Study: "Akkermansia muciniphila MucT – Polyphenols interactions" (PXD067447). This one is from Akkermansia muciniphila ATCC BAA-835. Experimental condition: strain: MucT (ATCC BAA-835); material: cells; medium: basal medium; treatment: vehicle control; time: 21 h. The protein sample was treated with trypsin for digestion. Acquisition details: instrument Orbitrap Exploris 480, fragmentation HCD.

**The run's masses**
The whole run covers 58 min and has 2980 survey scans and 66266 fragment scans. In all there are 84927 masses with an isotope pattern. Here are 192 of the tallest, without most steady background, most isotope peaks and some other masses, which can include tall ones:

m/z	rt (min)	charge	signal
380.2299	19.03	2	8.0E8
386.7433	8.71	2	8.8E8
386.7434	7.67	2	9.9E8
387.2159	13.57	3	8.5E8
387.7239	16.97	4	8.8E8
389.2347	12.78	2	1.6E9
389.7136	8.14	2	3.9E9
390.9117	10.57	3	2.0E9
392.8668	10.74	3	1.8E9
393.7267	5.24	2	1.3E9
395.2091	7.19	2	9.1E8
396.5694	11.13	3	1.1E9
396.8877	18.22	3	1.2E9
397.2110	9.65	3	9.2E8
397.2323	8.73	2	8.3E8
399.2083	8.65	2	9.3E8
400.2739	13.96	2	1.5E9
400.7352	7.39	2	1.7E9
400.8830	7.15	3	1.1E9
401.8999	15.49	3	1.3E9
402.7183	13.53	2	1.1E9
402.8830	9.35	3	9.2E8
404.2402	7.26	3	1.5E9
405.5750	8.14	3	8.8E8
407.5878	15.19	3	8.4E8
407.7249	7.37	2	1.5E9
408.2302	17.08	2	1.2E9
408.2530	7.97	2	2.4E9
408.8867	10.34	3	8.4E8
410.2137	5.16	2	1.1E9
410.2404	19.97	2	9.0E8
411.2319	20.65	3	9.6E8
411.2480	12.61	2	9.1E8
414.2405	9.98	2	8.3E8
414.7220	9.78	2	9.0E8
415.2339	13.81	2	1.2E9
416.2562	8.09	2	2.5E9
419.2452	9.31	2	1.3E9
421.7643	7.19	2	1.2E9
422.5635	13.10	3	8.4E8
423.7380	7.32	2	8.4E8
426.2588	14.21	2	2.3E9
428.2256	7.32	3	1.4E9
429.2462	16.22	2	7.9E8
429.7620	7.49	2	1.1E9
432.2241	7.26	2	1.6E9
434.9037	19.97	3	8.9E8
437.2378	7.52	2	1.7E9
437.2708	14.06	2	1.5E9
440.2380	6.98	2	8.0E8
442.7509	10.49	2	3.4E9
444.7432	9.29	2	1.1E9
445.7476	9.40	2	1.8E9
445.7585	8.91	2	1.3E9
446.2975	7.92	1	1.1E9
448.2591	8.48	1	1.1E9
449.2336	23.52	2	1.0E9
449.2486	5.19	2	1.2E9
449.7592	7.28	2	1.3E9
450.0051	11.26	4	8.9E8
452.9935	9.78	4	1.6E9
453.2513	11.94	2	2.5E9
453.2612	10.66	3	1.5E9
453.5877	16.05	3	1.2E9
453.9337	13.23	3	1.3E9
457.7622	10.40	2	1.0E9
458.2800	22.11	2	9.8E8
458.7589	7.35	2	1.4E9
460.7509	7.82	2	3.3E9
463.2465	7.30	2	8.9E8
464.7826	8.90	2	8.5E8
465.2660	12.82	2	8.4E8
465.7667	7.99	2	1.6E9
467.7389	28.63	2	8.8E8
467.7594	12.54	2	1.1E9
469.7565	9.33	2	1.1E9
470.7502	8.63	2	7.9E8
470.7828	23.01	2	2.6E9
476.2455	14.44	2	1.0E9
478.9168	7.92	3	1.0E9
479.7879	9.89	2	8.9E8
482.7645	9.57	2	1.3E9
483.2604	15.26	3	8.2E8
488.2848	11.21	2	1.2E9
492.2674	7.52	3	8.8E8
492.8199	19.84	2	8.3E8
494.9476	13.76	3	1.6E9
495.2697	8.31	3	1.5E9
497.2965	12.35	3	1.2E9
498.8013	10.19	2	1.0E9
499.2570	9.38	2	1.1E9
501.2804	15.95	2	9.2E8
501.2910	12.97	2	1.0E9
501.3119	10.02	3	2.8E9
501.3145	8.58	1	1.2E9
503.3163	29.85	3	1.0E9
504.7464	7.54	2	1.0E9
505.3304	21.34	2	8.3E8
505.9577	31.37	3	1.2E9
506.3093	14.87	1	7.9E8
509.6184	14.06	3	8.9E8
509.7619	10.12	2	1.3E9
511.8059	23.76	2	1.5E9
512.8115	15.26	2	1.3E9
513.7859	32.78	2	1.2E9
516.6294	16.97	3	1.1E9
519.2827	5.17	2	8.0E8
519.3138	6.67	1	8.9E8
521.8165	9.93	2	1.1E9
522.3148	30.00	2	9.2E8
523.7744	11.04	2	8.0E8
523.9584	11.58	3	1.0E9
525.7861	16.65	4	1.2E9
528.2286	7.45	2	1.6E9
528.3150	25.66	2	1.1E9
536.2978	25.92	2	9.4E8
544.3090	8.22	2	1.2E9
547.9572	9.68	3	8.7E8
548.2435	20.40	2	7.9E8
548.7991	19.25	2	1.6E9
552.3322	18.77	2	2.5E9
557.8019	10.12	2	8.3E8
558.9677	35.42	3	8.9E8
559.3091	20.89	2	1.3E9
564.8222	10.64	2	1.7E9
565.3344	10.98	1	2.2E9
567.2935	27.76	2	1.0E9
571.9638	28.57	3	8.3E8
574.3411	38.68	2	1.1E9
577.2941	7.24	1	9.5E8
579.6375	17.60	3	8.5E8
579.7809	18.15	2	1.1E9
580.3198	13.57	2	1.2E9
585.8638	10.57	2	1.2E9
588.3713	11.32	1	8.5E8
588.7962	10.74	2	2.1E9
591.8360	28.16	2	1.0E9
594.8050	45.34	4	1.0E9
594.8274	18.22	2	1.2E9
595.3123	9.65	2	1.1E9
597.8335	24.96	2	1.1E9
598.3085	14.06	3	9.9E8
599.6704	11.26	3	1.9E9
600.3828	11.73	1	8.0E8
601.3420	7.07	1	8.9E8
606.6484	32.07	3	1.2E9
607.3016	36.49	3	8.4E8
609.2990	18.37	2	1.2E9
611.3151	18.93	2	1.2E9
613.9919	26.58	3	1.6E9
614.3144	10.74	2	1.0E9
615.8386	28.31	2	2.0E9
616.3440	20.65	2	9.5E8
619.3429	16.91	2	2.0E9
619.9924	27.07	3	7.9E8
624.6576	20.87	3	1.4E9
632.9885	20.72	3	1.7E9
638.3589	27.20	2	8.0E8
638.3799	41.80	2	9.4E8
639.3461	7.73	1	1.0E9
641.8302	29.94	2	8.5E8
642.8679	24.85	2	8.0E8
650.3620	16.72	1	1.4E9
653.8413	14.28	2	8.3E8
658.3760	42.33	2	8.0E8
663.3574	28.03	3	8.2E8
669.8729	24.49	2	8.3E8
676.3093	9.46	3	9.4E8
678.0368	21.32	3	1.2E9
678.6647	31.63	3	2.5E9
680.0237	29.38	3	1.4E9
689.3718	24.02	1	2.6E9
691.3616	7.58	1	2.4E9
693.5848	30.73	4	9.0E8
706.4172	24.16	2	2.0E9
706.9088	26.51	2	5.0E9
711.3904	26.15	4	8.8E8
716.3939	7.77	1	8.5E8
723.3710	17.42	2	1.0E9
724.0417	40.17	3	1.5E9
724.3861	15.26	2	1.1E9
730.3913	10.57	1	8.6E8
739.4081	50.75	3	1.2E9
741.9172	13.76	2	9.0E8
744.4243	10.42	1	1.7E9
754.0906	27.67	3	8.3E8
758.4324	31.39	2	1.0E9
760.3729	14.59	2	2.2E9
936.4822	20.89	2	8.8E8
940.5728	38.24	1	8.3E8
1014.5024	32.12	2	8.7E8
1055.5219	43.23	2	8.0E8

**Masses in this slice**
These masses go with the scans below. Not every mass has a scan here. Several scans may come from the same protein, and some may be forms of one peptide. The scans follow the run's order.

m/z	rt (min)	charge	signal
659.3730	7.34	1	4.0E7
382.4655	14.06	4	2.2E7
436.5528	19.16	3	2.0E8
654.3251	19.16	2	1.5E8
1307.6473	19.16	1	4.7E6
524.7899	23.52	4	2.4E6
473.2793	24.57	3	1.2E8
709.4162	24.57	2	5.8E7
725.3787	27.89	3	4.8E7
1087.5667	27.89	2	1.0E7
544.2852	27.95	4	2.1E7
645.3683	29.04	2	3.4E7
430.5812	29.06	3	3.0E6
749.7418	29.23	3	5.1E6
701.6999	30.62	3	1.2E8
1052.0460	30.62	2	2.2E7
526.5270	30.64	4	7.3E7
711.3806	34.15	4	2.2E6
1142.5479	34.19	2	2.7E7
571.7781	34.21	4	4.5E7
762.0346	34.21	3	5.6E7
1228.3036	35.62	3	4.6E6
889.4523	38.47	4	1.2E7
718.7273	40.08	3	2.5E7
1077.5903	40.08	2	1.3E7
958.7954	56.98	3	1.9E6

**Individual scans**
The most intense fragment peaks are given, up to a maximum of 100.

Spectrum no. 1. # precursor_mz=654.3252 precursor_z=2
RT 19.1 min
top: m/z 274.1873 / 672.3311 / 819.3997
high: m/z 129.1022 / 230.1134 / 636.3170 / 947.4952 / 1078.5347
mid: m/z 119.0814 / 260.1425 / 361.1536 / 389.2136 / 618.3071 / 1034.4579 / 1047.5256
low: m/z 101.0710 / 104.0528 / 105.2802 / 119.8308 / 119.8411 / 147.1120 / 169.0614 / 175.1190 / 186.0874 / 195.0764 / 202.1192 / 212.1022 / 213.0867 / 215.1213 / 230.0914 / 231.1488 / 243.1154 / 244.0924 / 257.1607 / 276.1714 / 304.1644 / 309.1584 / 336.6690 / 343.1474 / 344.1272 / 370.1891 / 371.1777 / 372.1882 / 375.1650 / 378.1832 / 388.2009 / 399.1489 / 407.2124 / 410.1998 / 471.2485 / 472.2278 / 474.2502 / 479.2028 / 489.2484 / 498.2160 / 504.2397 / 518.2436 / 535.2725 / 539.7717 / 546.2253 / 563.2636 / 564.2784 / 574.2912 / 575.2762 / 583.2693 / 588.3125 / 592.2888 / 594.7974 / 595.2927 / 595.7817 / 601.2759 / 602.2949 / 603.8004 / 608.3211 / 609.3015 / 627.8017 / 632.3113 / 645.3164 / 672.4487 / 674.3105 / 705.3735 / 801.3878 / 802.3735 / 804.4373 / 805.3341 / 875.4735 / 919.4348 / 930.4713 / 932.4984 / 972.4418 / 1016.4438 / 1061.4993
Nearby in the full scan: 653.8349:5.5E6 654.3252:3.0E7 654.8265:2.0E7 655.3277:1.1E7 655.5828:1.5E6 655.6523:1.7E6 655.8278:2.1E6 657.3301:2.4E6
Proposed sequence: TQMKFPADDVR
Certainty: 0.99
Alternative assignments: n/a
Source protein: beta-N-acetylhexosaminidase (Amuc_1032, B2UQX3)
Peak annotations: 672.33 is y6+ | 819.40 is y7+ | 274.19 is y2+ | 230.11 is b2+ | 1078.53 is y9+ | 947.50 is y8+ | 636.32 is b5+ | 361.15 is b3+ | 389.21 is y3+ | 1034.46 is b9+ | 618.31 is b5-H2O+ | 175.12 is y1+ | 539.77 is y9++ | 489.25 is b4+ | 407.21 is internal MKF | 608.32 is a5+ | 595.29 is y10-NH3++ | 575.28 is y5+ | 645.32 is precursor-H2O++ | 104.05 is imm(M) | 594.80 is y10-H2O++ | 212.10 is b2-H2O+ | 399.15 is internal PADD | 202.12 is a2+ | 474.25 is y8++ | 802.37 is y7-NH3+ | 603.80 is y10++ | 410.20 is y7++ | 504.24 is y4+ | 801.39 is y7-H2O+ | 336.67 is y6++ | 257.16 is y2-NH3+ | 343.15 is b3-H2O+ | 344.13 is b3-NH3+ | 1061.50 is y9-NH3+ | 213.09 is b2-NH3+ | 919.43 is b8+ | 276.17 is internal KF | 372.19 is y3-NH3+ | 1016.44 is b9-H2O+ | 498.22 is internal PADDV | 930.47 is y8-NH3+ | 101.07 is imm(Q) | 535.27 is internal QMKF | 388.20 is internal QMK
Probable co-eluting peptide: MKDGAVLINCSR [z=2] - 260.14 is b2+ | 479.20 is y4+ | 592.29 is y5+ | 602.29 is b6+ | 705.37 is y6+ | 804.44 is y7+ | 875.47 is y8+ | 932.50 is y9+ | 1047.53 is y10+

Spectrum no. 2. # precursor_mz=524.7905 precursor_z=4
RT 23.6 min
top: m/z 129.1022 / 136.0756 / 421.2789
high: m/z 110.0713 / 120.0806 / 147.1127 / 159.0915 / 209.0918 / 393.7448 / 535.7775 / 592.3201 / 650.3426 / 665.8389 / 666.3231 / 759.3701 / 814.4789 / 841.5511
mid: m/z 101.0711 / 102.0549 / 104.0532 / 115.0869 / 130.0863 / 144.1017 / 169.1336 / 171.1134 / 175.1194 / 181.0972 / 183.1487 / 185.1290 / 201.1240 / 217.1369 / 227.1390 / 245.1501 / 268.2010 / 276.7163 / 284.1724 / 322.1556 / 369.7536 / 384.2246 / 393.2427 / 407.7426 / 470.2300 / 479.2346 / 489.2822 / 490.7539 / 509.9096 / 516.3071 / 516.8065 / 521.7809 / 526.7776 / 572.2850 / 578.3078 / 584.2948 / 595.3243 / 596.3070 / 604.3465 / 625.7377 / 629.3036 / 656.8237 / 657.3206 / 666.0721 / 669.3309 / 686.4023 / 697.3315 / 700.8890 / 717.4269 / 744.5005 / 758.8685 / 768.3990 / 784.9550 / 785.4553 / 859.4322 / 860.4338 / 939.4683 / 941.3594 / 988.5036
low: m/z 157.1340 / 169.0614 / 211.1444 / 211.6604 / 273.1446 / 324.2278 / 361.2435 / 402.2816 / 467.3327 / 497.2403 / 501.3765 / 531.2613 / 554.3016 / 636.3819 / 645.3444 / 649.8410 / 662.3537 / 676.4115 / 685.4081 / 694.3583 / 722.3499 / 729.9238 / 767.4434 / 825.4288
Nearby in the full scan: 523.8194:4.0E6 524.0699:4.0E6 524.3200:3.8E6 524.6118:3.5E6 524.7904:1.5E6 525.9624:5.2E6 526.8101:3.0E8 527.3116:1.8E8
Proposed sequence: KKPILWYDINKSYYHK
Certainty: 0.99
Alternative assignments: n/a
Source protein: beta-N-acetylhexosaminidase (Amuc_1032, B2UQX3)
Peak annotations: 129.10 is b2++ | 136.08 is imm(Y) | 110.07 is imm(H) | 147.11 is y1+ | 159.09 is imm(W) | 130.09 is y1-NH3+ | 584.29 is y9++ | 758.87 is y11++ | 697.33 is y5+ | 657.32 is y10-NH3++ | 470.23 is y7++ | 526.78 is y8++ | 656.82 is y10-H2O++ | 284.17 is y2+ | 939.47 is y7+ | 825.43 is y6+ | 324.23 is internal PIL | 467.33 is b4+

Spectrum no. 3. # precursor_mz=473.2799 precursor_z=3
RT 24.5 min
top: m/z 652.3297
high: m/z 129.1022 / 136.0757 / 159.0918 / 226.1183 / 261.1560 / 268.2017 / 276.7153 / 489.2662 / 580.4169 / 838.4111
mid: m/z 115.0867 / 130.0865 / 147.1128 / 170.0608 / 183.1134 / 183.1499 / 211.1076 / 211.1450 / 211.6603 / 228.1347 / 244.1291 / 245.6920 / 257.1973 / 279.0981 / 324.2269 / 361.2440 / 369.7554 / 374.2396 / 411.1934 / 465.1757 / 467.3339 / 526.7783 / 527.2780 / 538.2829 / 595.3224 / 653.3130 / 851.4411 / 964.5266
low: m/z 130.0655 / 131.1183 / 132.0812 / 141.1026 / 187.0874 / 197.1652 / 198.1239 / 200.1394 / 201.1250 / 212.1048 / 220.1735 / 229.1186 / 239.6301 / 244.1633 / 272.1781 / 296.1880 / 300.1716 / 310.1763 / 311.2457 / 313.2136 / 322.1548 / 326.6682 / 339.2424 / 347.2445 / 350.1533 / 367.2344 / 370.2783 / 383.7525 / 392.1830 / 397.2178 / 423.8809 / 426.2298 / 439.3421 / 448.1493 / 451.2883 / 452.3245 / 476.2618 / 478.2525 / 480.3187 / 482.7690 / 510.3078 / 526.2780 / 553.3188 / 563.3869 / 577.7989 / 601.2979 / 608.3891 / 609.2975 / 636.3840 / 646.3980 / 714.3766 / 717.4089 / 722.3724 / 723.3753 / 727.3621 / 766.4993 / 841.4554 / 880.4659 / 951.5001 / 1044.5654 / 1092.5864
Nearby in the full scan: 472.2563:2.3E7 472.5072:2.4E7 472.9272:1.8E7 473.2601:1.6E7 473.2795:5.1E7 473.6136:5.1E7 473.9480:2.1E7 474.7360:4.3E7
Compared with scan 2, this peptide measures about 678.32 Da lighter. Recurring here: that scan's b2++, b4+ and y1+. Shifted by that mass: scan 2's y7+ to 261.16 (y2+ here).
Proposed sequence: KKPILWYDINK
Certainty: 0.99
Alternative assignments: n/a
Source protein: beta-N-acetylhexosaminidase (Amuc_1032, B2UQX3)
Peak annotations: 652.33 is y5+ | 159.09 is imm(W) | 489.27 is y4+ | 838.41 is y6+ | 129.10 is b2++ | 261.16 is y2+ | 136.08 is imm(Y) | 580.42 is b5+ | 374.24 is y3+ | 411.19 is y6-NH3++ | 147.11 is y1+ | 467.33 is b4+ | 183.15 is internal PI-CO | 211.15 is internal PI | 324.23 is internal PIL | 257.20 is b2+ | 465.18 is internal WYD | 130.09 is y1-NH3+ | 279.10 is internal YD | 244.13 is y2-NH3+ | 452.32 is internal KPIL | 951.50 is y7+ | 766.50 is b6+ | 326.67 is y5++ | 300.17 is internal LW | 563.39 is b5-NH3+ | 383.75 is b6++ | 229.12 is internal DI | 272.18 is internal LW-CO | 392.18 is internal YDI | 201.13 is internal DI-CO | 510.31 is internal PILW | 439.34 is a4+
Probable co-eluting peptide: LNPQIHLQYYK [z=3] - 228.13 is b2+ | 310.18 is y2+ | 601.30 is y4+ | 851.44 is y6+ | 964.53 is y7+ | 1092.59 is y8+

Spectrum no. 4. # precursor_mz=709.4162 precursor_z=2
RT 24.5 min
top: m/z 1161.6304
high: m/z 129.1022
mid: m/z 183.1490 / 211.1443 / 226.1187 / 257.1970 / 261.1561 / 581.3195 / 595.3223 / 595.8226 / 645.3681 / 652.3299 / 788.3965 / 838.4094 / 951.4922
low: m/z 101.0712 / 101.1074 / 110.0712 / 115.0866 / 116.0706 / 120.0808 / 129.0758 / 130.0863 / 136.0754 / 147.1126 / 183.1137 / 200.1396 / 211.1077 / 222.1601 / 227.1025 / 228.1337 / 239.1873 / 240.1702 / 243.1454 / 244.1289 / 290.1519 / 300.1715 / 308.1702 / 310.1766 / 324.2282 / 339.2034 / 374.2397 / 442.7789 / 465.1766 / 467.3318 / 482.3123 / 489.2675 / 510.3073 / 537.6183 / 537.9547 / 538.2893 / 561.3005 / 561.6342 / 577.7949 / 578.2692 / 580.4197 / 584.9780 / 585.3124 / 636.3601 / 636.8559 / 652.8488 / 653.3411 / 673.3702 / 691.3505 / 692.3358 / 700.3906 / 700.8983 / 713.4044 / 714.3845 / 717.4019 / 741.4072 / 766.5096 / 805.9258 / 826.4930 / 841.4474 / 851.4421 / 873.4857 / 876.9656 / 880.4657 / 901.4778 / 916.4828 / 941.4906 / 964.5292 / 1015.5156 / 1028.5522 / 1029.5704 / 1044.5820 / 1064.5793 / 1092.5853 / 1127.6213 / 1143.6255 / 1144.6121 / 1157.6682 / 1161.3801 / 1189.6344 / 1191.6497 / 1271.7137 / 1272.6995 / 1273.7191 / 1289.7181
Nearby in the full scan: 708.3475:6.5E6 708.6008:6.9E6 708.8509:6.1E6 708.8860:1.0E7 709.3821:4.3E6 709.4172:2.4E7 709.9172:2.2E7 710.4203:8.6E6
The same neutral mass as scan 3, at another charge and at about the same time. The peaks in common include scan 3's b5+, y1+, y2+, y3+, y4+, y5+, y6+ and y7+.
Proposed sequence: KKPILWYDINK
Certainty: 0.99
Alternative assignments: n/a
Source protein: beta-N-acetylhexosaminidase (Amuc_1032, B2UQX3)
Peak annotations: 1161.63 is y9+ | 129.10 is y1-H2O+ | 951.49 is y7+ | 257.20 is b2+ | 838.41 is y6+ | 581.32 is y9++ | 652.33 is y5+ | 788.40 is internal PILWYD | 645.37 is y10++ | 183.15 is internal PI-CO | 211.14 is internal PI | 261.16 is y2+ | 324.23 is internal PIL | 374.24 is y3+ | 147.11 is y1+ | 1064.58 is y8+ | 240.17 is b2-NH3+ | 489.27 is y4+ | 1044.58 is b8+ | 101.11 is a1+ | 1144.61 is y9-NH3+ | 510.31 is internal PILW | 673.37 is internal PILWY | 580.42 is b5+ | 1157.67 is b9+ | 130.09 is y1-NH3+ | 1289.72 is y10+ | 136.08 is imm(Y) | 636.86 is y10-NH3++ | 700.90 is precursor-NH3++ | 1272.70 is y10-NH3+ | 244.13 is y2-NH3+ | 239.19 is b2-H2O+ | 1271.71 is b10+ | 467.33 is b4+ | 1143.63 is y9-H2O+ | 636.36 is b10++ | 465.18 is internal WYD | 243.15 is y2-H2O+ | 300.17 is internal LW
Probable co-eluting peptide: LNPQIHLQYYK [z=2] - 228.13 is b2+ | 310.18 is y2+ | 714.38 is y5+ | 851.44 is y6+ | 964.53 is y7+ | 1092.59 is y8+ | 1189.63 is y9+

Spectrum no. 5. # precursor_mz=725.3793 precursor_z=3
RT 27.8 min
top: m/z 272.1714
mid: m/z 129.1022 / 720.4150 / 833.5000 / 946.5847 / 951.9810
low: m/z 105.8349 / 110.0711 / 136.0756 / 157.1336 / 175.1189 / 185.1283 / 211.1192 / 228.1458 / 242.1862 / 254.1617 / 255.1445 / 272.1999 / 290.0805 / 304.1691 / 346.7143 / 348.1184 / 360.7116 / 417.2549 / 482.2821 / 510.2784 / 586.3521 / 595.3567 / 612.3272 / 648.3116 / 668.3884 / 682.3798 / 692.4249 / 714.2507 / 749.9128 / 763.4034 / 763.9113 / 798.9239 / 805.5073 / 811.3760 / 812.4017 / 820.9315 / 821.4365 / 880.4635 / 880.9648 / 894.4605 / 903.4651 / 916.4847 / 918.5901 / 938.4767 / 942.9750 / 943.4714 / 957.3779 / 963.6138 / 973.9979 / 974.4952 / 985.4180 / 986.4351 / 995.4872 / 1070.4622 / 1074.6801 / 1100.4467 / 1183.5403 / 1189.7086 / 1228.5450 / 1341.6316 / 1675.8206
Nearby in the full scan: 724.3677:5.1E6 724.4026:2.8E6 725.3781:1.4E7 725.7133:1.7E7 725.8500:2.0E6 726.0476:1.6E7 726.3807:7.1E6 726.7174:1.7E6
Proposed sequence: ARPGGAPILLKDC[Propionamide]YNFDPR
Certainty: 0.90
Alternative assignments: n/a
Source protein: beta-N-acetylhexosaminidase (Amuc_1032, B2UQX3)
Peak annotations: 272.17 is y2+ | 951.98 is b17++ | 833.50 is b9+ | 946.58 is b10+ | 720.42 is b8+ | 1100.45 is y8+ | 510.28 is b6+ | 175.12 is y1+ | 918.59 is a10+ | 304.17 is b7++ | 211.12 is b2-NH3+ | 805.51 is a9+ | 595.36 is b12++ | 228.15 is b2+ | 136.08 is imm(Y) | 1228.55 is y9+ | 985.42 is y7+ | 1074.68 is b11+ | 692.42 is a8+ | 943.47 is b17-NH3++ | 255.14 is y2-NH3+ | 1189.71 is b12+ | 811.38 is y6+ | 417.25 is b9++ | 821.44 is b15++ M+1 | 763.91 is b14++ | 682.38 is b13++ | 648.31 is y5+ | 242.19 is internal LK | 586.35 is b12-H2O++ | 820.93 is b15++ | 254.16 is y2-H2O+ | 974.50 is y17++ M+1 | 1341.63 is y10+ | 942.98 is b17-H2O++ | 290.08 is internal DC[Propionamide] | 482.28 is a6+ | 360.71 is b8++ | 974.00 is y17++ | 894.46 is b16++

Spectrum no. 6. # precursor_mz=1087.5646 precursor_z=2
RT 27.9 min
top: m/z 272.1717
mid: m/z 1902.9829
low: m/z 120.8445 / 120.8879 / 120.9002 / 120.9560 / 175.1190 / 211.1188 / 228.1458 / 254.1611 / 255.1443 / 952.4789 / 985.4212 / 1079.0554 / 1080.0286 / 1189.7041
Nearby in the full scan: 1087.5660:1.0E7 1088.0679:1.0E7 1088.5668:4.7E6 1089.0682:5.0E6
Proposed sequence: ARPGGAPILLKDC[Propionamide]YNFDPR
Certainty: 0.35
Alternative assignments: n/a
Source protein: beta-N-acetylhexosaminidase (Amuc_1032, B2UQX3), if the peptide is right
Peak annotations: 272.17 is y2+ | 1189.70 is b12+ | 985.42 is y7+ | 1079.06 is precursor-NH3++ | 175.12 is y1+ | 211.12 is b2-NH3+ | 255.14 is y2-NH3+ | 228.15 is b2+ | 254.16 is y2-H2O+

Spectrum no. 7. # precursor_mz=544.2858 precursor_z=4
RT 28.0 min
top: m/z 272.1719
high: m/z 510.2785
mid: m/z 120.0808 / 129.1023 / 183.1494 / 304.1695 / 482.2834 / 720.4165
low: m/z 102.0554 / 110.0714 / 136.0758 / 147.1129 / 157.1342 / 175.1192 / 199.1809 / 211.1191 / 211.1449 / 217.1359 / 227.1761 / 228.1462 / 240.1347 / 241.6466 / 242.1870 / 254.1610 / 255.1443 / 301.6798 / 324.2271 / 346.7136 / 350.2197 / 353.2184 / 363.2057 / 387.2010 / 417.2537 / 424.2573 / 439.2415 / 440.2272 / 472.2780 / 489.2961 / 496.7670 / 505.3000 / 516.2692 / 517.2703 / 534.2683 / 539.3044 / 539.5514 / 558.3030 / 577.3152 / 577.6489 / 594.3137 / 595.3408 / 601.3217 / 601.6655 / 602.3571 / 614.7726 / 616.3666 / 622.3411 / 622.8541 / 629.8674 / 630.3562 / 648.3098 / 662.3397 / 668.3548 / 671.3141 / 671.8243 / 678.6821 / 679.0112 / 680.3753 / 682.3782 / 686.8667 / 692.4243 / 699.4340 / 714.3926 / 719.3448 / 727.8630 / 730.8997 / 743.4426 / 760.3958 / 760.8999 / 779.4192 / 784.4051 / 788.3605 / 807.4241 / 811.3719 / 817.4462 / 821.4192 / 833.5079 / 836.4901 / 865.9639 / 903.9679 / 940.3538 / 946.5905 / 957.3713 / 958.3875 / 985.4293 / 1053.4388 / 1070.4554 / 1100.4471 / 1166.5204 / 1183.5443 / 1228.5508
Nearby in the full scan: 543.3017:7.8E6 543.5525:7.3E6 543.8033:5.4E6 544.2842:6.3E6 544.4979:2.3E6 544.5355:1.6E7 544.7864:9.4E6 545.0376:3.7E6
Same neutral mass as scan 5, in a different charge state and at about the same time. The peaks in common include scan 5's b13++, y1+, y2+, y5+, y6+, y7+, y8+ and y9+.
Proposed sequence: ARPGGAPILLKDC[Propionamide]YNFDPR
Certainty: 0.90
Alternative assignments: n/a
Source protein: beta-N-acetylhexosaminidase (Amuc_1032, B2UQX3)
Peak annotations: 272.17 is y2+ | 510.28 is b6+ | 304.17 is b7++ | 482.28 is a6+ | 720.42 is b8+ | 183.15 is internal PI-CO | 120.08 is imm(F) | 175.12 is y1+ | 439.24 is b5+ | 136.08 is imm(Y) | 727.86 is y11++ | 1100.45 is y8+ | 211.14 is internal PI | 648.31 is y5+ | 692.42 is a8+ | 199.18 is internal IL-CO | 682.38 is b13++ | 833.51 is b9+ | 671.31 is y10++ | 946.59 is b10+ | 534.27 is y4+ | 255.14 is y2-NH3+ | 228.15 is b2+ | 324.23 is internal PIL | 614.77 is y9++ | 211.12 is b2-NH3+ | 227.18 is internal IL | 1228.55 is y9+ | 985.43 is y7+ | 784.41 is y12++ | 242.19 is internal LK | 811.37 is y6+ | 387.20 is y3+ | 254.16 is y2-H2O+ | 417.25 is b9++ | 719.34 is y11-NH3++

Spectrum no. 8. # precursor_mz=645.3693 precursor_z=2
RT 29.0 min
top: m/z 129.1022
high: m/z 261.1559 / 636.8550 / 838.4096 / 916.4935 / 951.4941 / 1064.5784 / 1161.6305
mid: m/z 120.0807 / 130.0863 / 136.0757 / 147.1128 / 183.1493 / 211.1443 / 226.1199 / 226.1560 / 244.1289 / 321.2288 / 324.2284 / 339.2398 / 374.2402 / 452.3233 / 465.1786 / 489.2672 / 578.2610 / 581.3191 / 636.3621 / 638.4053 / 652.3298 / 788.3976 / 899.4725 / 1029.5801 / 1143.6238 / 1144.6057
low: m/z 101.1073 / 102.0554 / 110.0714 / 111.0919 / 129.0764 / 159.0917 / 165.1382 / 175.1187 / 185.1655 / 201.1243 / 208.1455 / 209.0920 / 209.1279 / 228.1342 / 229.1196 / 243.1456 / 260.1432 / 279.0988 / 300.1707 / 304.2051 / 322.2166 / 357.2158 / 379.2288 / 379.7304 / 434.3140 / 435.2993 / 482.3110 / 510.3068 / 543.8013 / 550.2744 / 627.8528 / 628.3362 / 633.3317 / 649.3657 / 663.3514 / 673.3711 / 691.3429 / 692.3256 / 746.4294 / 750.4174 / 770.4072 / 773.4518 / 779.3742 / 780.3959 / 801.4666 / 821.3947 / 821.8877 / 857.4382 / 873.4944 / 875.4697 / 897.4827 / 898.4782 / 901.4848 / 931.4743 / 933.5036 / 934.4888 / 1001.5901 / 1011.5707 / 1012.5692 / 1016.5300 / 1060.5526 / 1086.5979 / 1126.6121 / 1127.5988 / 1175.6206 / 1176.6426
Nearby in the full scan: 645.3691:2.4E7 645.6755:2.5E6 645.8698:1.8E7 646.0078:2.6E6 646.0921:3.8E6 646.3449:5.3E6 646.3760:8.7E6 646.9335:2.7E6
Against scan 4, this peptide measures about 128.09 Da lighter. Recurring here: that scan's y3+, y4+, y5+, y6+, y7+, y8+, y9+ and y9++. Moved by the same mass: scan 4's b4+ to 339.24 (b3+ here), b5+ to 452.32 (b4+ here), b8+ to 916.49 (b7+ here), b9+ to 1029.58 (b8+ here), b10+ to 1143.62 (b9+ here).
Proposed sequence: KPILWYDINK
Certainty: 0.99
Alternative assignments: n/a
Source protein: beta-N-acetylhexosaminidase (Amuc_1032, B2UQX3)
Peak annotations: 129.10 is y1-H2O+ | 1161.63 is y9+ | 951.49 is y7+ | 838.41 is y6+ | 916.49 is b7+ | 261.16 is y2+ | 1064.58 is y8+ | 636.86 is precursor-NH3++ | 339.24 is b3+ | 652.33 is y5+ | 183.15 is internal PI-CO | 147.11 is y1+ | 452.32 is b4+ | 1029.58 is b8+ | 374.24 is y3+ | 636.36 is precursor-H2O++ | 321.23 is b3-H2O+ | 211.14 is internal PI | 581.32 is y9++ | 788.40 is internal PILWYD | 226.16 is b2+ | 136.08 is imm(Y) | 638.41 is b5+ | 324.23 is internal PIL | 489.27 is y4+ | 1144.61 is y9-NH3+ | 130.09 is y1-NH3+ | 578.26 is internal LWYD | 244.13 is y2-NH3+ | 1143.62 is b9+ | 465.18 is internal WYD | 899.47 is b7-NH3+ | 101.11 is a1+ | 510.31 is internal PILW | 300.17 is internal LW | 898.48 is b7-H2O+ | 801.47 is b6+ | 159.09 is imm(W) | 673.37 is internal PILWY | 209.13 is b2-NH3+ | 228.13 is internal IN | 322.22 is b3-NH3+ | 243.15 is y2-H2O+ | 1012.57 is b8-H2O+ M+1 | 208.15 is b2-H2O+ | 201.12 is internal DI-CO | 1011.57 is b8-H2O+ | 279.10 is internal YD | 434.31 is b4-H2O+ | 435.30 is b4-NH3+ | 357.22 is y3-NH3+ | 229.12 is internal DI

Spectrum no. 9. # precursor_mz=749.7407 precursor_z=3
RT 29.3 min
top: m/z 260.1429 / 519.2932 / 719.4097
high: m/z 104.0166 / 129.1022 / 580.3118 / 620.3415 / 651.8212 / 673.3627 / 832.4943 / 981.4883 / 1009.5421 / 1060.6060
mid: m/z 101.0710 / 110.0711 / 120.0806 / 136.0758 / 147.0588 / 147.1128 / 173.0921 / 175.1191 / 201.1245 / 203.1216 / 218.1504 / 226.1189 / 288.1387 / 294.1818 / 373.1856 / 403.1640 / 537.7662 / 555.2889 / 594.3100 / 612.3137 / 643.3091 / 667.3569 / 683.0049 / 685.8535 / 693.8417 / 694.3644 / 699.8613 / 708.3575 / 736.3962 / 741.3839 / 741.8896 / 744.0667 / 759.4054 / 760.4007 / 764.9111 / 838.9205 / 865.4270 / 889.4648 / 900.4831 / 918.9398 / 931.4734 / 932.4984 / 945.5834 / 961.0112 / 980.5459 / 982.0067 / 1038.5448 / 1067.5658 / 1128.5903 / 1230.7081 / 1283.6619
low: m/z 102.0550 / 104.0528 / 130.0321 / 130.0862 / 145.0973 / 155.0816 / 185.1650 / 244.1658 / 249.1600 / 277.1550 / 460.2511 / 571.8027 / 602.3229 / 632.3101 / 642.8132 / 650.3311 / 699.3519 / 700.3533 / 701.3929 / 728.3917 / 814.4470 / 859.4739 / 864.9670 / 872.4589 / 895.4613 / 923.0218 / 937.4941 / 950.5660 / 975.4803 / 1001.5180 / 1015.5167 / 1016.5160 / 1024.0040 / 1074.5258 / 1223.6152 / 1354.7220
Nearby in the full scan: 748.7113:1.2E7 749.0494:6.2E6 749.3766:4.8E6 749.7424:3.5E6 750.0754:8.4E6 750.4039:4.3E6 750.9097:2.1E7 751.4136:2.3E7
Proposed sequence: C[Propionamide]IDKTKEQGIDLIVTPQFK
Certainty: 0.70
Alternative assignments: n/a
Source protein: beta-N-acetylhexosaminidase (Amuc_1032, B2UQX3), if the peptide is right
Peak annotations: 519.29 is y4+ | 719.41 is y6+ | 260.14 is a2+ | 651.82 is b11++ | 129.10 is y1-H2O+ | 832.49 is y7+ | 620.34 is y5+ | 1060.61 is y9+ | 708.36 is b12++ | 945.58 is y8+ | 226.12 is internal PQ | 294.18 is y2+ | 288.14 is b2+ | 147.11 is y1+ | 980.55 is y17++ | 147.06 is a1+ | 699.86 is b12-NH3++ | 764.91 is b13++ | 594.31 is b10++ | 643.31 is b11-NH3++ | 744.07 is precursor-NH3+++ | 120.08 is imm(F) | 1230.71 is y11+ | 537.77 is b9++ | 760.40 is b6+ | 101.07 is imm(Q) | 403.16 is b3+ | 373.19 is internal PQF | 201.12 is internal VT | 864.97 is b15++ | 814.45 is b14++ | 701.39 is y6-H2O+ | 130.09 is y1-NH3+ | 642.81 is b11-H2O++ | 699.35 is b12-H2O++ | 923.02 is y16++ | 1074.53 is b9+ | 102.06 is imm(E) | 277.16 is y2-NH3+ | 632.31 is b5+ | 602.32 is y5-H2O+

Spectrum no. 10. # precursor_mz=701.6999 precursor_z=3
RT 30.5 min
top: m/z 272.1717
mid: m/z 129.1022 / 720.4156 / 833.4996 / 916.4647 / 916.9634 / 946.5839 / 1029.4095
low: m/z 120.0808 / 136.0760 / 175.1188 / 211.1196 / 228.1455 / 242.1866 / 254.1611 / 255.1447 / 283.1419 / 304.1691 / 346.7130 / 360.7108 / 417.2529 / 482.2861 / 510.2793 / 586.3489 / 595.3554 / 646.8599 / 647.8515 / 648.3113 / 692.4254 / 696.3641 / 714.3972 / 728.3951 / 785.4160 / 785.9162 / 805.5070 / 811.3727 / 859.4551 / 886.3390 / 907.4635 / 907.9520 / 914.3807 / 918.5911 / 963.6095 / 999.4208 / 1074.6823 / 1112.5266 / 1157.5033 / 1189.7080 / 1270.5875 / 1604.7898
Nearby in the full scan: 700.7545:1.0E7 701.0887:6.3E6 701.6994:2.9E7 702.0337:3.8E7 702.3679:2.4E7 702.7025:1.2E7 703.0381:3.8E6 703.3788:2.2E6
Relative to scan 7, this peptide measures about 71.04 Da lighter. Recurring here: that scan's b8+, b9+, b9++, b10+, y1+, y2+, y5+ and y6+. Shifted by that mass, divided by the ion's charge: that scan's b13++ to 646.86, y7+ to 914.38, y8+ to 1029.41, y9+ to 1157.50.
Proposed sequence: ARPGGAPILLKDCYNFDPR
Certainty: 0.99
Alternative assignments: n/a
Source protein: beta-N-acetylhexosaminidase (Amuc_1032, B2UQX3)
Peak annotations: 272.17 is y2+ | 916.96 is b17++ M+1 | 916.46 is b17++ | 833.50 is b9+ | 720.42 is b8+ | 946.58 is b10+ | 1029.41 is y8+ | 510.28 is b6+ | 918.59 is a10+ | 304.17 is b7++ | 175.12 is y1+ | 1157.50 is y9+ | 805.51 is a9+ | 595.36 is b12++ | 211.12 is b2-NH3+ | 692.43 is a8+ | 914.38 is y7+ | 228.15 is b2+ | 255.14 is y2-NH3+ | 646.86 is b13++ | 1074.68 is b11+ | 417.25 is b9++ | 907.95 is b17-NH3++ | 1270.59 is y10+ | 136.08 is imm(Y) | 360.71 is b8++ | 242.19 is internal LK | 648.31 is y5+ | 785.92 is b15++ M+1 | 283.14 is internal PGGA | 1189.71 is b12+ | 811.37 is y6+ | 254.16 is y2-H2O+ | 728.40 is b14++ | 785.42 is b15++ | 120.08 is imm(F) | 482.29 is a6+ | 586.35 is b12-H2O++ | 907.46 is b17-H2O++

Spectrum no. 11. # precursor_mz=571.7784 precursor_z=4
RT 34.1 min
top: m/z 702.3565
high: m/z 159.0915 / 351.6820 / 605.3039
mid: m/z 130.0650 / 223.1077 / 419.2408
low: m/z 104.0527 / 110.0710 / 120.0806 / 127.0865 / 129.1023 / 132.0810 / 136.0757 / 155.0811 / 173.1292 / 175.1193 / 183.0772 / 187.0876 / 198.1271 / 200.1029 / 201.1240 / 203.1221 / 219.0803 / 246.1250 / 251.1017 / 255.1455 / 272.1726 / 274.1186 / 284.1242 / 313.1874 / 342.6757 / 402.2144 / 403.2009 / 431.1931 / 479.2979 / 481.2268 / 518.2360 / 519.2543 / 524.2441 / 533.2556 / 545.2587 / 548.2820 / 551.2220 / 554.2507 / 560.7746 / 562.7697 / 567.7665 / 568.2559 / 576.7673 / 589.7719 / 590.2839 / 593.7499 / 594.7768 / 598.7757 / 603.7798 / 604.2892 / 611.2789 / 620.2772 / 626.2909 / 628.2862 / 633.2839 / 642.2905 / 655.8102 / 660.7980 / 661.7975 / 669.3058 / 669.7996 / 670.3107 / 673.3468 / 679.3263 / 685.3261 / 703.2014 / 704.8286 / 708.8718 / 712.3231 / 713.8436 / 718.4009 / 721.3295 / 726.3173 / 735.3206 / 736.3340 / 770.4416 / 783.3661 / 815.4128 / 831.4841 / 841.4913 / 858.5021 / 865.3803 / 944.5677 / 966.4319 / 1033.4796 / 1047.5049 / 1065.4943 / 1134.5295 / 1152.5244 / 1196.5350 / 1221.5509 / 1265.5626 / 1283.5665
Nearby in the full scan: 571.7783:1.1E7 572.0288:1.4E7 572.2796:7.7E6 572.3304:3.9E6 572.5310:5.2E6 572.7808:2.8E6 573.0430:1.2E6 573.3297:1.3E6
Proposed sequence: SYYHKGETVMSWLPGEFPR
Certainty: 0.99
Alternative assignments: n/a
Source protein: beta-N-acetylhexosaminidase (Amuc_1032, B2UQX3)
Peak annotations: 702.36 is y6+ | 351.68 is y6++ | 605.30 is y5+ | 159.09 is imm(W) | 419.24 is y3+ | 223.11 is a2+ | 548.28 is y4+ | 633.28 is b11-H2O++ | 642.29 is b11++ | 104.05 is imm(M) | 120.08 is imm(F) | 533.26 is b9++ | 1283.57 is b11+ | 155.08 is internal PG | 284.12 is internal PGE | 1265.56 is b11-H2O+ | 136.08 is imm(Y) | 255.15 is y2-NH3+ | 272.17 is y2+ | 1065.49 is b9+ | 251.10 is b2+ | 598.78 is b10++ | 274.12 is internal SW | 431.19 is internal PGEF | 110.07 is imm(H) | 726.32 is b12-H2O++ | 685.33 is y6-NH3+ | 865.38 is b7+ | 551.22 is b4+ | 175.12 is y1+ | 1196.54 is b10+ | 735.32 is b12++ | 173.13 is internal TV-CO | 246.13 is internal SW-CO | 966.43 is b8+ | 201.12 is internal TV | 524.24 is b9-H2O++ | 736.33 is b6+ | 589.77 is b10-H2O++ | 219.08 is internal MS | 679.33 is b5+ | 1047.50 is b9-H2O+ | 402.21 is y3-NH3+ | 783.37 is b13-NH3++ | 127.09 is internal PG-CO | 342.68 is y6-H2O++

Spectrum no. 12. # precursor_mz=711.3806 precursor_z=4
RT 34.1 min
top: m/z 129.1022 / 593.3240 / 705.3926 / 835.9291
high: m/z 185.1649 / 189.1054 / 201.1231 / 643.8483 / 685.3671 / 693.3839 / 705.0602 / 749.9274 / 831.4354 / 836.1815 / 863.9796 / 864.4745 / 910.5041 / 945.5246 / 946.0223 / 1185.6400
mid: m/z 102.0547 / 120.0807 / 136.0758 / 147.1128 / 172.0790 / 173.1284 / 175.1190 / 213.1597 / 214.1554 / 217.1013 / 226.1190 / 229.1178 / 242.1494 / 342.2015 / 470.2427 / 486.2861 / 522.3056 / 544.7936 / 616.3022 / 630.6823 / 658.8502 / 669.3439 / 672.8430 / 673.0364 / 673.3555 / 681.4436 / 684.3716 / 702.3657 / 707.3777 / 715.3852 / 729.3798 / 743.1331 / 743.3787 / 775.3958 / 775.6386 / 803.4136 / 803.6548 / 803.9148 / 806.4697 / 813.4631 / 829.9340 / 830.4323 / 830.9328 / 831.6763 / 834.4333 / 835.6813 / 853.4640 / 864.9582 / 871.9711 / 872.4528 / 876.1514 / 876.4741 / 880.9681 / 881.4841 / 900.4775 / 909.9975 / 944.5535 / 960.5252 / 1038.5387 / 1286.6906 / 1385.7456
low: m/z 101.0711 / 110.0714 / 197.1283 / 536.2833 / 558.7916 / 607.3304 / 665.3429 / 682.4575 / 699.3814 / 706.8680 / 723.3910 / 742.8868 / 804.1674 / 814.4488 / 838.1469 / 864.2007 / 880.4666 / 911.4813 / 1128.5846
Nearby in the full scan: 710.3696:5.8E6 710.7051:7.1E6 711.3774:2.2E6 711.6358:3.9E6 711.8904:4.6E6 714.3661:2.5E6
Proposed sequence: CIDKTKEQGIDLIVTPQFKYYLAR
Certainty: 0.90
Alternative assignments: n/a
Source protein: beta-N-acetylhexosaminidase (Amuc_1032, B2UQX3)
Peak annotations: 593.32 is y9++ | 189.11 is a2+ | 1185.64 is y9+ | 864.47 is y14++ M+1 | 693.38 is y11++ | 643.85 is y10++ | 685.37 is y5+ | 863.98 is y14++ | 749.93 is y12++ | 616.30 is b11++ | 544.79 is y8++ | 960.53 is y7+ | 120.08 is imm(F) | 806.47 is y13++ | 1286.69 is y10+ | 175.12 is y1+ | 672.84 is b12++ | 813.46 is y6+ | 342.20 is internal IDL | 136.08 is imm(Y) | 217.10 is b2+ | 729.38 is b13++ | 522.31 is y4+ | 876.15 is y22+++ | 1385.75 is y11+ | 102.05 is imm(E) | 684.37 is y11-H2O++ | 536.28 is y8-NH3++ | 101.07 is imm(Q) | 706.87 is precursor-H2O++++ | 558.79 is b10++

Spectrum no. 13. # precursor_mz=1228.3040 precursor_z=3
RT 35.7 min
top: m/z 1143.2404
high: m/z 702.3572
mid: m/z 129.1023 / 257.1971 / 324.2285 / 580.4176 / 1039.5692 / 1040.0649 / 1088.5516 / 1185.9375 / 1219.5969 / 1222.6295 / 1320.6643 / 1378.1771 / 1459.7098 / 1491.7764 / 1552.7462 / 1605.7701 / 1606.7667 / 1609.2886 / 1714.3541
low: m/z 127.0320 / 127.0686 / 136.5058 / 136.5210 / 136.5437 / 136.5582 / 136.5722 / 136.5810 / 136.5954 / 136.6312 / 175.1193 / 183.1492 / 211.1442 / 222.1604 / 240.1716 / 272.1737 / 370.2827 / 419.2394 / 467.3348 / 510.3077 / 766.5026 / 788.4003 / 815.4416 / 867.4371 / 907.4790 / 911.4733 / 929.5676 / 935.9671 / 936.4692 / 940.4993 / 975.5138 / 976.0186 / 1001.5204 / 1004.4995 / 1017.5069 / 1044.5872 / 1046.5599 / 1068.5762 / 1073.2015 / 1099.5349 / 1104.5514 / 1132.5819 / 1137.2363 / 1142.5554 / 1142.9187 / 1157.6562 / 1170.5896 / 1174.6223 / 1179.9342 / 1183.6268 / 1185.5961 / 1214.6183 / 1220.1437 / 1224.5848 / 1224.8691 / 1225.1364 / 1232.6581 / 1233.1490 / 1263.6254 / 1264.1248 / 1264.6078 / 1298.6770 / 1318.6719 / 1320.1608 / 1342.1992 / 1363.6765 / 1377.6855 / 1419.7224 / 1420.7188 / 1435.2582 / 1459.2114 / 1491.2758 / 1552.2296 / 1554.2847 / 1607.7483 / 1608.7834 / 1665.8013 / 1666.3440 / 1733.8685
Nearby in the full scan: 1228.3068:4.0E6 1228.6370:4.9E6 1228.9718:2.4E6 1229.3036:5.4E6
Relative to scan 11, this peptide measures about 1398.81 Da heavier. Shared peaks include scan 11's y1+, y2+, y3+ and y6+. Shifted by that mass, divided by the ion's charge: scan 11's b9++ to 1232.66 (b20++ here).
Proposed sequence: KKPILWYDINKSYYHKGETVMSWLPGEFPR
Certainty: 0.99
Alternative assignments: n/a
Source protein: beta-N-acetylhexosaminidase (Amuc_1032, B2UQX3)
Peak annotations: 702.36 is y6+ | 1040.06 is b16++ M+1 | 129.10 is b2++ | 1219.60 is y10+ | 1222.63 is precursor-NH3+++ | 257.20 is b2+ | 580.42 is b5+ | 1606.77 is y14+ M+1 | 1609.29 is y26++ M+1 | 1378.18 is y23++ M+1 | 1605.77 is y14+ | 1039.57 is b16++ | 1088.55 is y9+ | 324.23 is internal PIL | 936.47 is y16++ M+1 | 976.02 is b15++ M+1 | 766.50 is b6+ | 815.44 is y7+ | 419.24 is y3+ | 867.44 is y15++ | 1264.12 is y21++ M+1 | 1001.52 is y8+ | 467.33 is b4+ | 935.97 is y16++ | 1459.21 is y24++ | 975.51 is b15++ | 1420.72 is y12+ M+1 | 1132.58 is b18++ | 1318.67 is y11+ | 1044.59 is b8+ | 1552.23 is y25++ | 1419.72 is y12+ | 1377.69 is y23++ | 929.57 is b7+ | 1320.16 is y22++ | 1263.63 is y21++ | 510.31 is internal PILW | 788.40 is internal PILWYD | 272.17 is y2+ | 1017.51 is y17++ | 1608.78 is y26++ | 1142.56 is y19++ | 175.12 is y1+ | 1185.60 is y29+++ | 240.17 is b2-NH3+ | 1733.87 is y15+ | 1491.28 is b24++ | 1157.66 is b9+ | 1174.62 is b19-NH3++ | 1232.66 is b20++

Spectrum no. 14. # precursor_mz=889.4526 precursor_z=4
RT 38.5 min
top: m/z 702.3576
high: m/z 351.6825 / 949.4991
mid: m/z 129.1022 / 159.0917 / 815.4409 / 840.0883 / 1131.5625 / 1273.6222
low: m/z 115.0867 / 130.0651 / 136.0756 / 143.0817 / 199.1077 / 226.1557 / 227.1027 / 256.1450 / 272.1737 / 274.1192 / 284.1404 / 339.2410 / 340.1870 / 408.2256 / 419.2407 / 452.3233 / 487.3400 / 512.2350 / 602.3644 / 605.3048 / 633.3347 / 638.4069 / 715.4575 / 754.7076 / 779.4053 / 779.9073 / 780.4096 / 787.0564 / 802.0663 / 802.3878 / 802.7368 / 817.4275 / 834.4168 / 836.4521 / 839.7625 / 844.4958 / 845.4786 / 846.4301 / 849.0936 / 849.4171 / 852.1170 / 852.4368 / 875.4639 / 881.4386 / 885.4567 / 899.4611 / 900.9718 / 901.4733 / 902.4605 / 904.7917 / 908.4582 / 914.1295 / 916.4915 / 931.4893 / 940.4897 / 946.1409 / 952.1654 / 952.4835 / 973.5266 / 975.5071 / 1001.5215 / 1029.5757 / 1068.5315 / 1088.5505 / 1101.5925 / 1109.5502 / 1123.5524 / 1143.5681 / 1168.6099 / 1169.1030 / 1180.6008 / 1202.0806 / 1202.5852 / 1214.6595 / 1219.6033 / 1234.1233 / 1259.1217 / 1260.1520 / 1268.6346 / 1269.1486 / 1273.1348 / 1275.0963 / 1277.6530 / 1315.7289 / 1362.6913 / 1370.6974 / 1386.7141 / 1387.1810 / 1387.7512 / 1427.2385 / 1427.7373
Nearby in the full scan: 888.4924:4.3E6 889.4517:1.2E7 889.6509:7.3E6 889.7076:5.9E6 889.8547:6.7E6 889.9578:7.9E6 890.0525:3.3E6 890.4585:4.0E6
Relative to scan 13, the neutral mass is about 128.11 Da lighter. The peaks in common include that scan's y2+, y3+, y6+, y7+, y8+, y9+ and y10+. Shifted by that mass, divided by the ion's charge: scan 13's b6+ to 638.41 (b5+ here), b8+ to 916.49 (b7+ here), b16++ to 975.51 (b15++ here), b18++ to 1068.53 (b17++ here), b20++ to 1168.61 (b19++ here).
Proposed sequence: KPILWYDINKSYYHKGETVMSWLPGEFPR
Certainty: 0.99
Alternative assignments: n/a
Source protein: beta-N-acetylhexosaminidase (Amuc_1032, B2UQX3)
Peak annotations: 702.36 is y6+ | 351.68 is y6++ | 159.09 is imm(W) | 815.44 is y7+ | 605.30 is y5+ | 1088.55 is y9+ | 1202.59 is y10-NH3+ | 1427.74 is b23++ M+1 | 1001.52 is y8+ | 834.42 is b13-NH3++ | 452.32 is b4+ | 136.08 is imm(Y) | 1269.15 is b21-NH3++ | 1169.10 is b19++ M+1 | 914.13 is b22+++ | 1277.65 is b21++ | 916.49 is b7+ | 419.24 is y3+ | 272.17 is y2+ | 638.41 is b5+ | 339.24 is b3+ | 1370.70 is b22++ | 274.12 is internal SW | 1219.60 is y10+ | 779.41 is b19+++ | 1427.24 is b23++ | 408.23 is y7++ | 975.51 is b15++ | 902.46 is b14-H2O++ | 1068.53 is b17++ | 899.46 is b7-NH3+ | 1168.61 is b19++ | 1268.63 is b21-H2O++ | 1029.58 is b8+ | 1234.12 is b20++ | 226.16 is b2+

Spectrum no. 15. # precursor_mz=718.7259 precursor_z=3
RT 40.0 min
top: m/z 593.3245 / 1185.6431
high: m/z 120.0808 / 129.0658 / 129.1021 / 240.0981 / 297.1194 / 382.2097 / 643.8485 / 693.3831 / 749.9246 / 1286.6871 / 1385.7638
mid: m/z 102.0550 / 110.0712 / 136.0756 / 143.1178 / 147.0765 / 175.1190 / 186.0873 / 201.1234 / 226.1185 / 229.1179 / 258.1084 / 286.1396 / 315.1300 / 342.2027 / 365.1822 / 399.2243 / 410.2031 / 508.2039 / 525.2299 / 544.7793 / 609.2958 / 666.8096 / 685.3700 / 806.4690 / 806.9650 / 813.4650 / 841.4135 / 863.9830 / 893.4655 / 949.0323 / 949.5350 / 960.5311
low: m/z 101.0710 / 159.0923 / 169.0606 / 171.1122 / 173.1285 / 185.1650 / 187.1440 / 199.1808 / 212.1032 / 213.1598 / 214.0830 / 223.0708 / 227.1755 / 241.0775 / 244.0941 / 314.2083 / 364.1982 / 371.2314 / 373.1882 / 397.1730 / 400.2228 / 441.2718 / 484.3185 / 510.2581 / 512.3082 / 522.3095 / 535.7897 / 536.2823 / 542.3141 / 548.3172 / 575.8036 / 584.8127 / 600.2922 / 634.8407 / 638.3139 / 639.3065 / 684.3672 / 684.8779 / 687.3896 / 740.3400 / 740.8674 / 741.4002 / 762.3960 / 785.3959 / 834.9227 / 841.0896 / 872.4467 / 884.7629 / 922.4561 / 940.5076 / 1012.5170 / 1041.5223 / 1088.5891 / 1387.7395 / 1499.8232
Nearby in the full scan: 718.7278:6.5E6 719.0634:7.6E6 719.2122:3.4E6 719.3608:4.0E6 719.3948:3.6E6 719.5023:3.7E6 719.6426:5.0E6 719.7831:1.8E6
Relative to scan 12, this peptide measures about 688.34 Da lighter. Shared peaks include scan 12's y9++, y10+, y10++, y11+, y11++, y12++, y13++ and y14++.
Proposed sequence: EQGIDLIVTPQFKYYLAR
Certainty: 0.99
Alternative assignments: n/a
Source protein: beta-N-acetylhexosaminidase (Amuc_1032, B2UQX3)
Peak annotations: 593.32 is y9++ | 1185.64 is y9+ | 643.85 is y10++ | 1286.69 is y10+ | 240.10 is b2-H2O+ | 120.08 is imm(F) | 297.12 is b3-H2O+ | 693.38 is y11++ | 749.92 is y12++ | 1385.76 is y11+ | 863.98 is y14++ | 342.20 is internal IDL | 960.53 is y7+ | 286.14 is internal GID | 143.12 is internal GI-CO | 525.23 is b5-H2O+ | 102.06 is a1+ | 201.12 is internal VT | 399.22 is internal GIDL | 136.08 is imm(Y) | 685.37 is y5+ | 229.12 is internal ID | 258.11 is b2+ | 949.54 is y16++ M+1 | 806.97 is y13++ M+1 | 315.13 is b3+ | 175.12 is y1+ | 410.20 is b4-H2O+ | 806.47 is y13++ | 226.12 is internal PQ | 813.47 is y6+ | 186.09 is internal QG | 949.03 is y16++ | 441.27 is internal DLIV | 213.16 is internal IV | 1088.59 is y8+ | 227.18 is internal LI | 173.13 is internal VT-CO | 638.31 is b6-H2O+ | 536.28 is y8-NH3++ | 522.31 is y4+ | 185.17 is internal IV-CO | 199.18 is internal LI-CO | 634.84 is y10-H2O++ | 314.21 is internal IVT | 171.11 is internal GI | 101.07 is imm(Q) | 373.19 is internal PQF | 584.81 is y9-NH3++

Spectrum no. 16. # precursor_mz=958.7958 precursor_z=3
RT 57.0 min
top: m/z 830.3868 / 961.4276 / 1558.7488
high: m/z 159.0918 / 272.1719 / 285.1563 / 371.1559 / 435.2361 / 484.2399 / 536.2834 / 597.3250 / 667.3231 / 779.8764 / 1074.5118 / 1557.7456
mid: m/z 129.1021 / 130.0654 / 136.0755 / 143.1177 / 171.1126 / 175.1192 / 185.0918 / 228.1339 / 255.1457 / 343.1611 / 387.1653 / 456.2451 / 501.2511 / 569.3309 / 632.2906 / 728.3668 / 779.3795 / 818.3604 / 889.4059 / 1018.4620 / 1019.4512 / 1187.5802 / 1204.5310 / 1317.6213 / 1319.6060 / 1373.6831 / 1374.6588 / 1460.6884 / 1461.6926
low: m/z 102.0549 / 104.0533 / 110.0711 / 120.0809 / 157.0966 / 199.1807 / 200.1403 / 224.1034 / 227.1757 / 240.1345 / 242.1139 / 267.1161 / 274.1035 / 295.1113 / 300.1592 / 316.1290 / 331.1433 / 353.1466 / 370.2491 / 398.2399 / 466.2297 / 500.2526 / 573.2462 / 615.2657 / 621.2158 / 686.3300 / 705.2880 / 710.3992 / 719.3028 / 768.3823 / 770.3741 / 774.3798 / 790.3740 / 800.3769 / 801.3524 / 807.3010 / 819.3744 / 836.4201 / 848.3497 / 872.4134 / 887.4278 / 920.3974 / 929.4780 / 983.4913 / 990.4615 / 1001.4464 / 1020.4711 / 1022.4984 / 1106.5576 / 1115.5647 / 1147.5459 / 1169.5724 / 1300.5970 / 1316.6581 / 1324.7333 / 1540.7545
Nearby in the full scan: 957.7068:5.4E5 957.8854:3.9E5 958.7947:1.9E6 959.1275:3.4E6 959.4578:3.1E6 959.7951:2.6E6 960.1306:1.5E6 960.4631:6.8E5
Proposed sequence: GINLCMWAEWIPSGELLMYMTYPR
Certainty: 0.90
Alternative assignments: n/a
Source protein: beta-N-acetylhexosaminidase (Amuc_1032, B2UQX3)
Peak annotations: 961.43 is y7+ | 830.39 is y6+ | 1558.75 is y13+ M+1 | 371.16 is internal PSGE | 1557.75 is y13+ | 1074.51 is y8+ | 272.17 is y2+ | 435.24 is y3+ | 667.32 is y5+ | 159.09 is imm(W) | 484.24 is internal PSGEL | 779.88 is y13++ M+1 | 536.28 is y4+ | 597.33 is internal PSGELL | 285.16 is b3+ | 779.38 is y13++ | 1317.62 is b11+ | 1204.53 is b10+ | 143.12 is a2+ | 387.17 is internal WAE | 632.29 is b6+ | 136.08 is imm(Y) | 1461.69 is y12+ M+1 | 255.15 is y2-NH3+ | 175.12 is y1+ | 171.11 is b2+ | 501.25 is b5+ | 889.41 is b8+ | 1460.69 is y12+ | 185.09 is internal PS | 228.13 is internal IN | 1300.60 is b11-NH3+ | 157.10 is internal PS-CO | 242.11 is internal PSG | 331.14 is internal NLC | 398.24 is b4+ | 316.13 is internal EW | 104.05 is imm(M) | 200.14 is internal IN-CO | 770.37 is y13-H2O++ | 224.10 is internal PSG-H2O | 500.25 is internal AEWI | 267.12 is internal MY-CO | 573.25 is internal WAEW | 227.18 is internal LL | 199.18 is internal LL-CO | 102.05 is imm(E) | 295.11 is internal MY | 274.10 is internal SGE | 615.27 is b6-NH3+

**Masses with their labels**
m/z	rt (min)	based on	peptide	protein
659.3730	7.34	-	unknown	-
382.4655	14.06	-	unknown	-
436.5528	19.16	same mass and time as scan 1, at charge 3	TQMKFPADDVR	beta-N-acetylhexosaminidase (B2UQX3)
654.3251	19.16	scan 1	TQMKFPADDVR	beta-N-acetylhexosaminidase (B2UQX3)
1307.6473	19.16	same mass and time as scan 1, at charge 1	TQMKFPADDVR	beta-N-acetylhexosaminidase (B2UQX3)
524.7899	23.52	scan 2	KKPILWYDINKSYYHK	beta-N-acetylhexosaminidase (B2UQX3)
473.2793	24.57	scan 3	KKPILWYDINK	beta-N-acetylhexosaminidase (B2UQX3)
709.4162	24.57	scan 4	KKPILWYDINK	beta-N-acetylhexosaminidase (B2UQX3)
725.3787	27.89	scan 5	ARPGGAPILLKDC[Propionamide]YNFDPR	beta-N-acetylhexosaminidase (B2UQX3)
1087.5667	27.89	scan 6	ARPGGAPILLKDC[Propionamide]YNFDPR (only a guess)	beta-N-acetylhexosaminidase (B2UQX3), if the peptide is right
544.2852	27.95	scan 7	ARPGGAPILLKDC[Propionamide]YNFDPR	beta-N-acetylhexosaminidase (B2UQX3)
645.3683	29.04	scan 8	KPILWYDINK	beta-N-acetylhexosaminidase (B2UQX3)
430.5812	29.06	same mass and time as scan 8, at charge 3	KPILWYDINK	beta-N-acetylhexosaminidase (B2UQX3)
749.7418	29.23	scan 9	C[Propionamide]IDKTKEQGIDLIVTPQFK (uncertain)	beta-N-acetylhexosaminidase (B2UQX3), if the peptide is right
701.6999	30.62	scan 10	ARPGGAPILLKDCYNFDPR	beta-N-acetylhexosaminidase (B2UQX3)
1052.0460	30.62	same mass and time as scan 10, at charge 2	ARPGGAPILLKDCYNFDPR	beta-N-acetylhexosaminidase (B2UQX3)
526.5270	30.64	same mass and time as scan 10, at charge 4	ARPGGAPILLKDCYNFDPR	beta-N-acetylhexosaminidase (B2UQX3)
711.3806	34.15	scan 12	CIDKTKEQGIDLIVTPQFKYYLAR	beta-N-acetylhexosaminidase (B2UQX3)
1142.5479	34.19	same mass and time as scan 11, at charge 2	SYYHKGETVMSWLPGEFPR	beta-N-acetylhexosaminidase (B2UQX3)
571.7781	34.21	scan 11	SYYHKGETVMSWLPGEFPR	beta-N-acetylhexosaminidase (B2UQX3)
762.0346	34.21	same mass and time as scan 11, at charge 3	SYYHKGETVMSWLPGEFPR	beta-N-acetylhexosaminidase (B2UQX3)
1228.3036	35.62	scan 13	KKPILWYDINKSYYHKGETVMSWLPGEFPR	beta-N-acetylhexosaminidase (B2UQX3)
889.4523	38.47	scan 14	KPILWYDINKSYYHKGETVMSWLPGEFPR	beta-N-acetylhexosaminidase (B2UQX3)
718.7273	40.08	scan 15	EQGIDLIVTPQFKYYLAR	beta-N-acetylhexosaminidase (B2UQX3)
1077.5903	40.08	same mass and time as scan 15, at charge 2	EQGIDLIVTPQFKYYLAR	beta-N-acetylhexosaminidase (B2UQX3)
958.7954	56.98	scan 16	GINLCMWAEWIPSGELLMYMTYPR	beta-N-acetylhexosaminidase (B2UQX3)

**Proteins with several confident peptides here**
- Scans 1, 2, 3, 4, 5, 7, 8, 10, 11, 12, 13, 14, 15 and 16: 11 peptides of beta-N-acetylhexosaminidase (Amuc_1032, B2UQX3). These scans cover residues 324-407 and 420-443 of its 518 residues. Scans 6 and 9 may belong here too.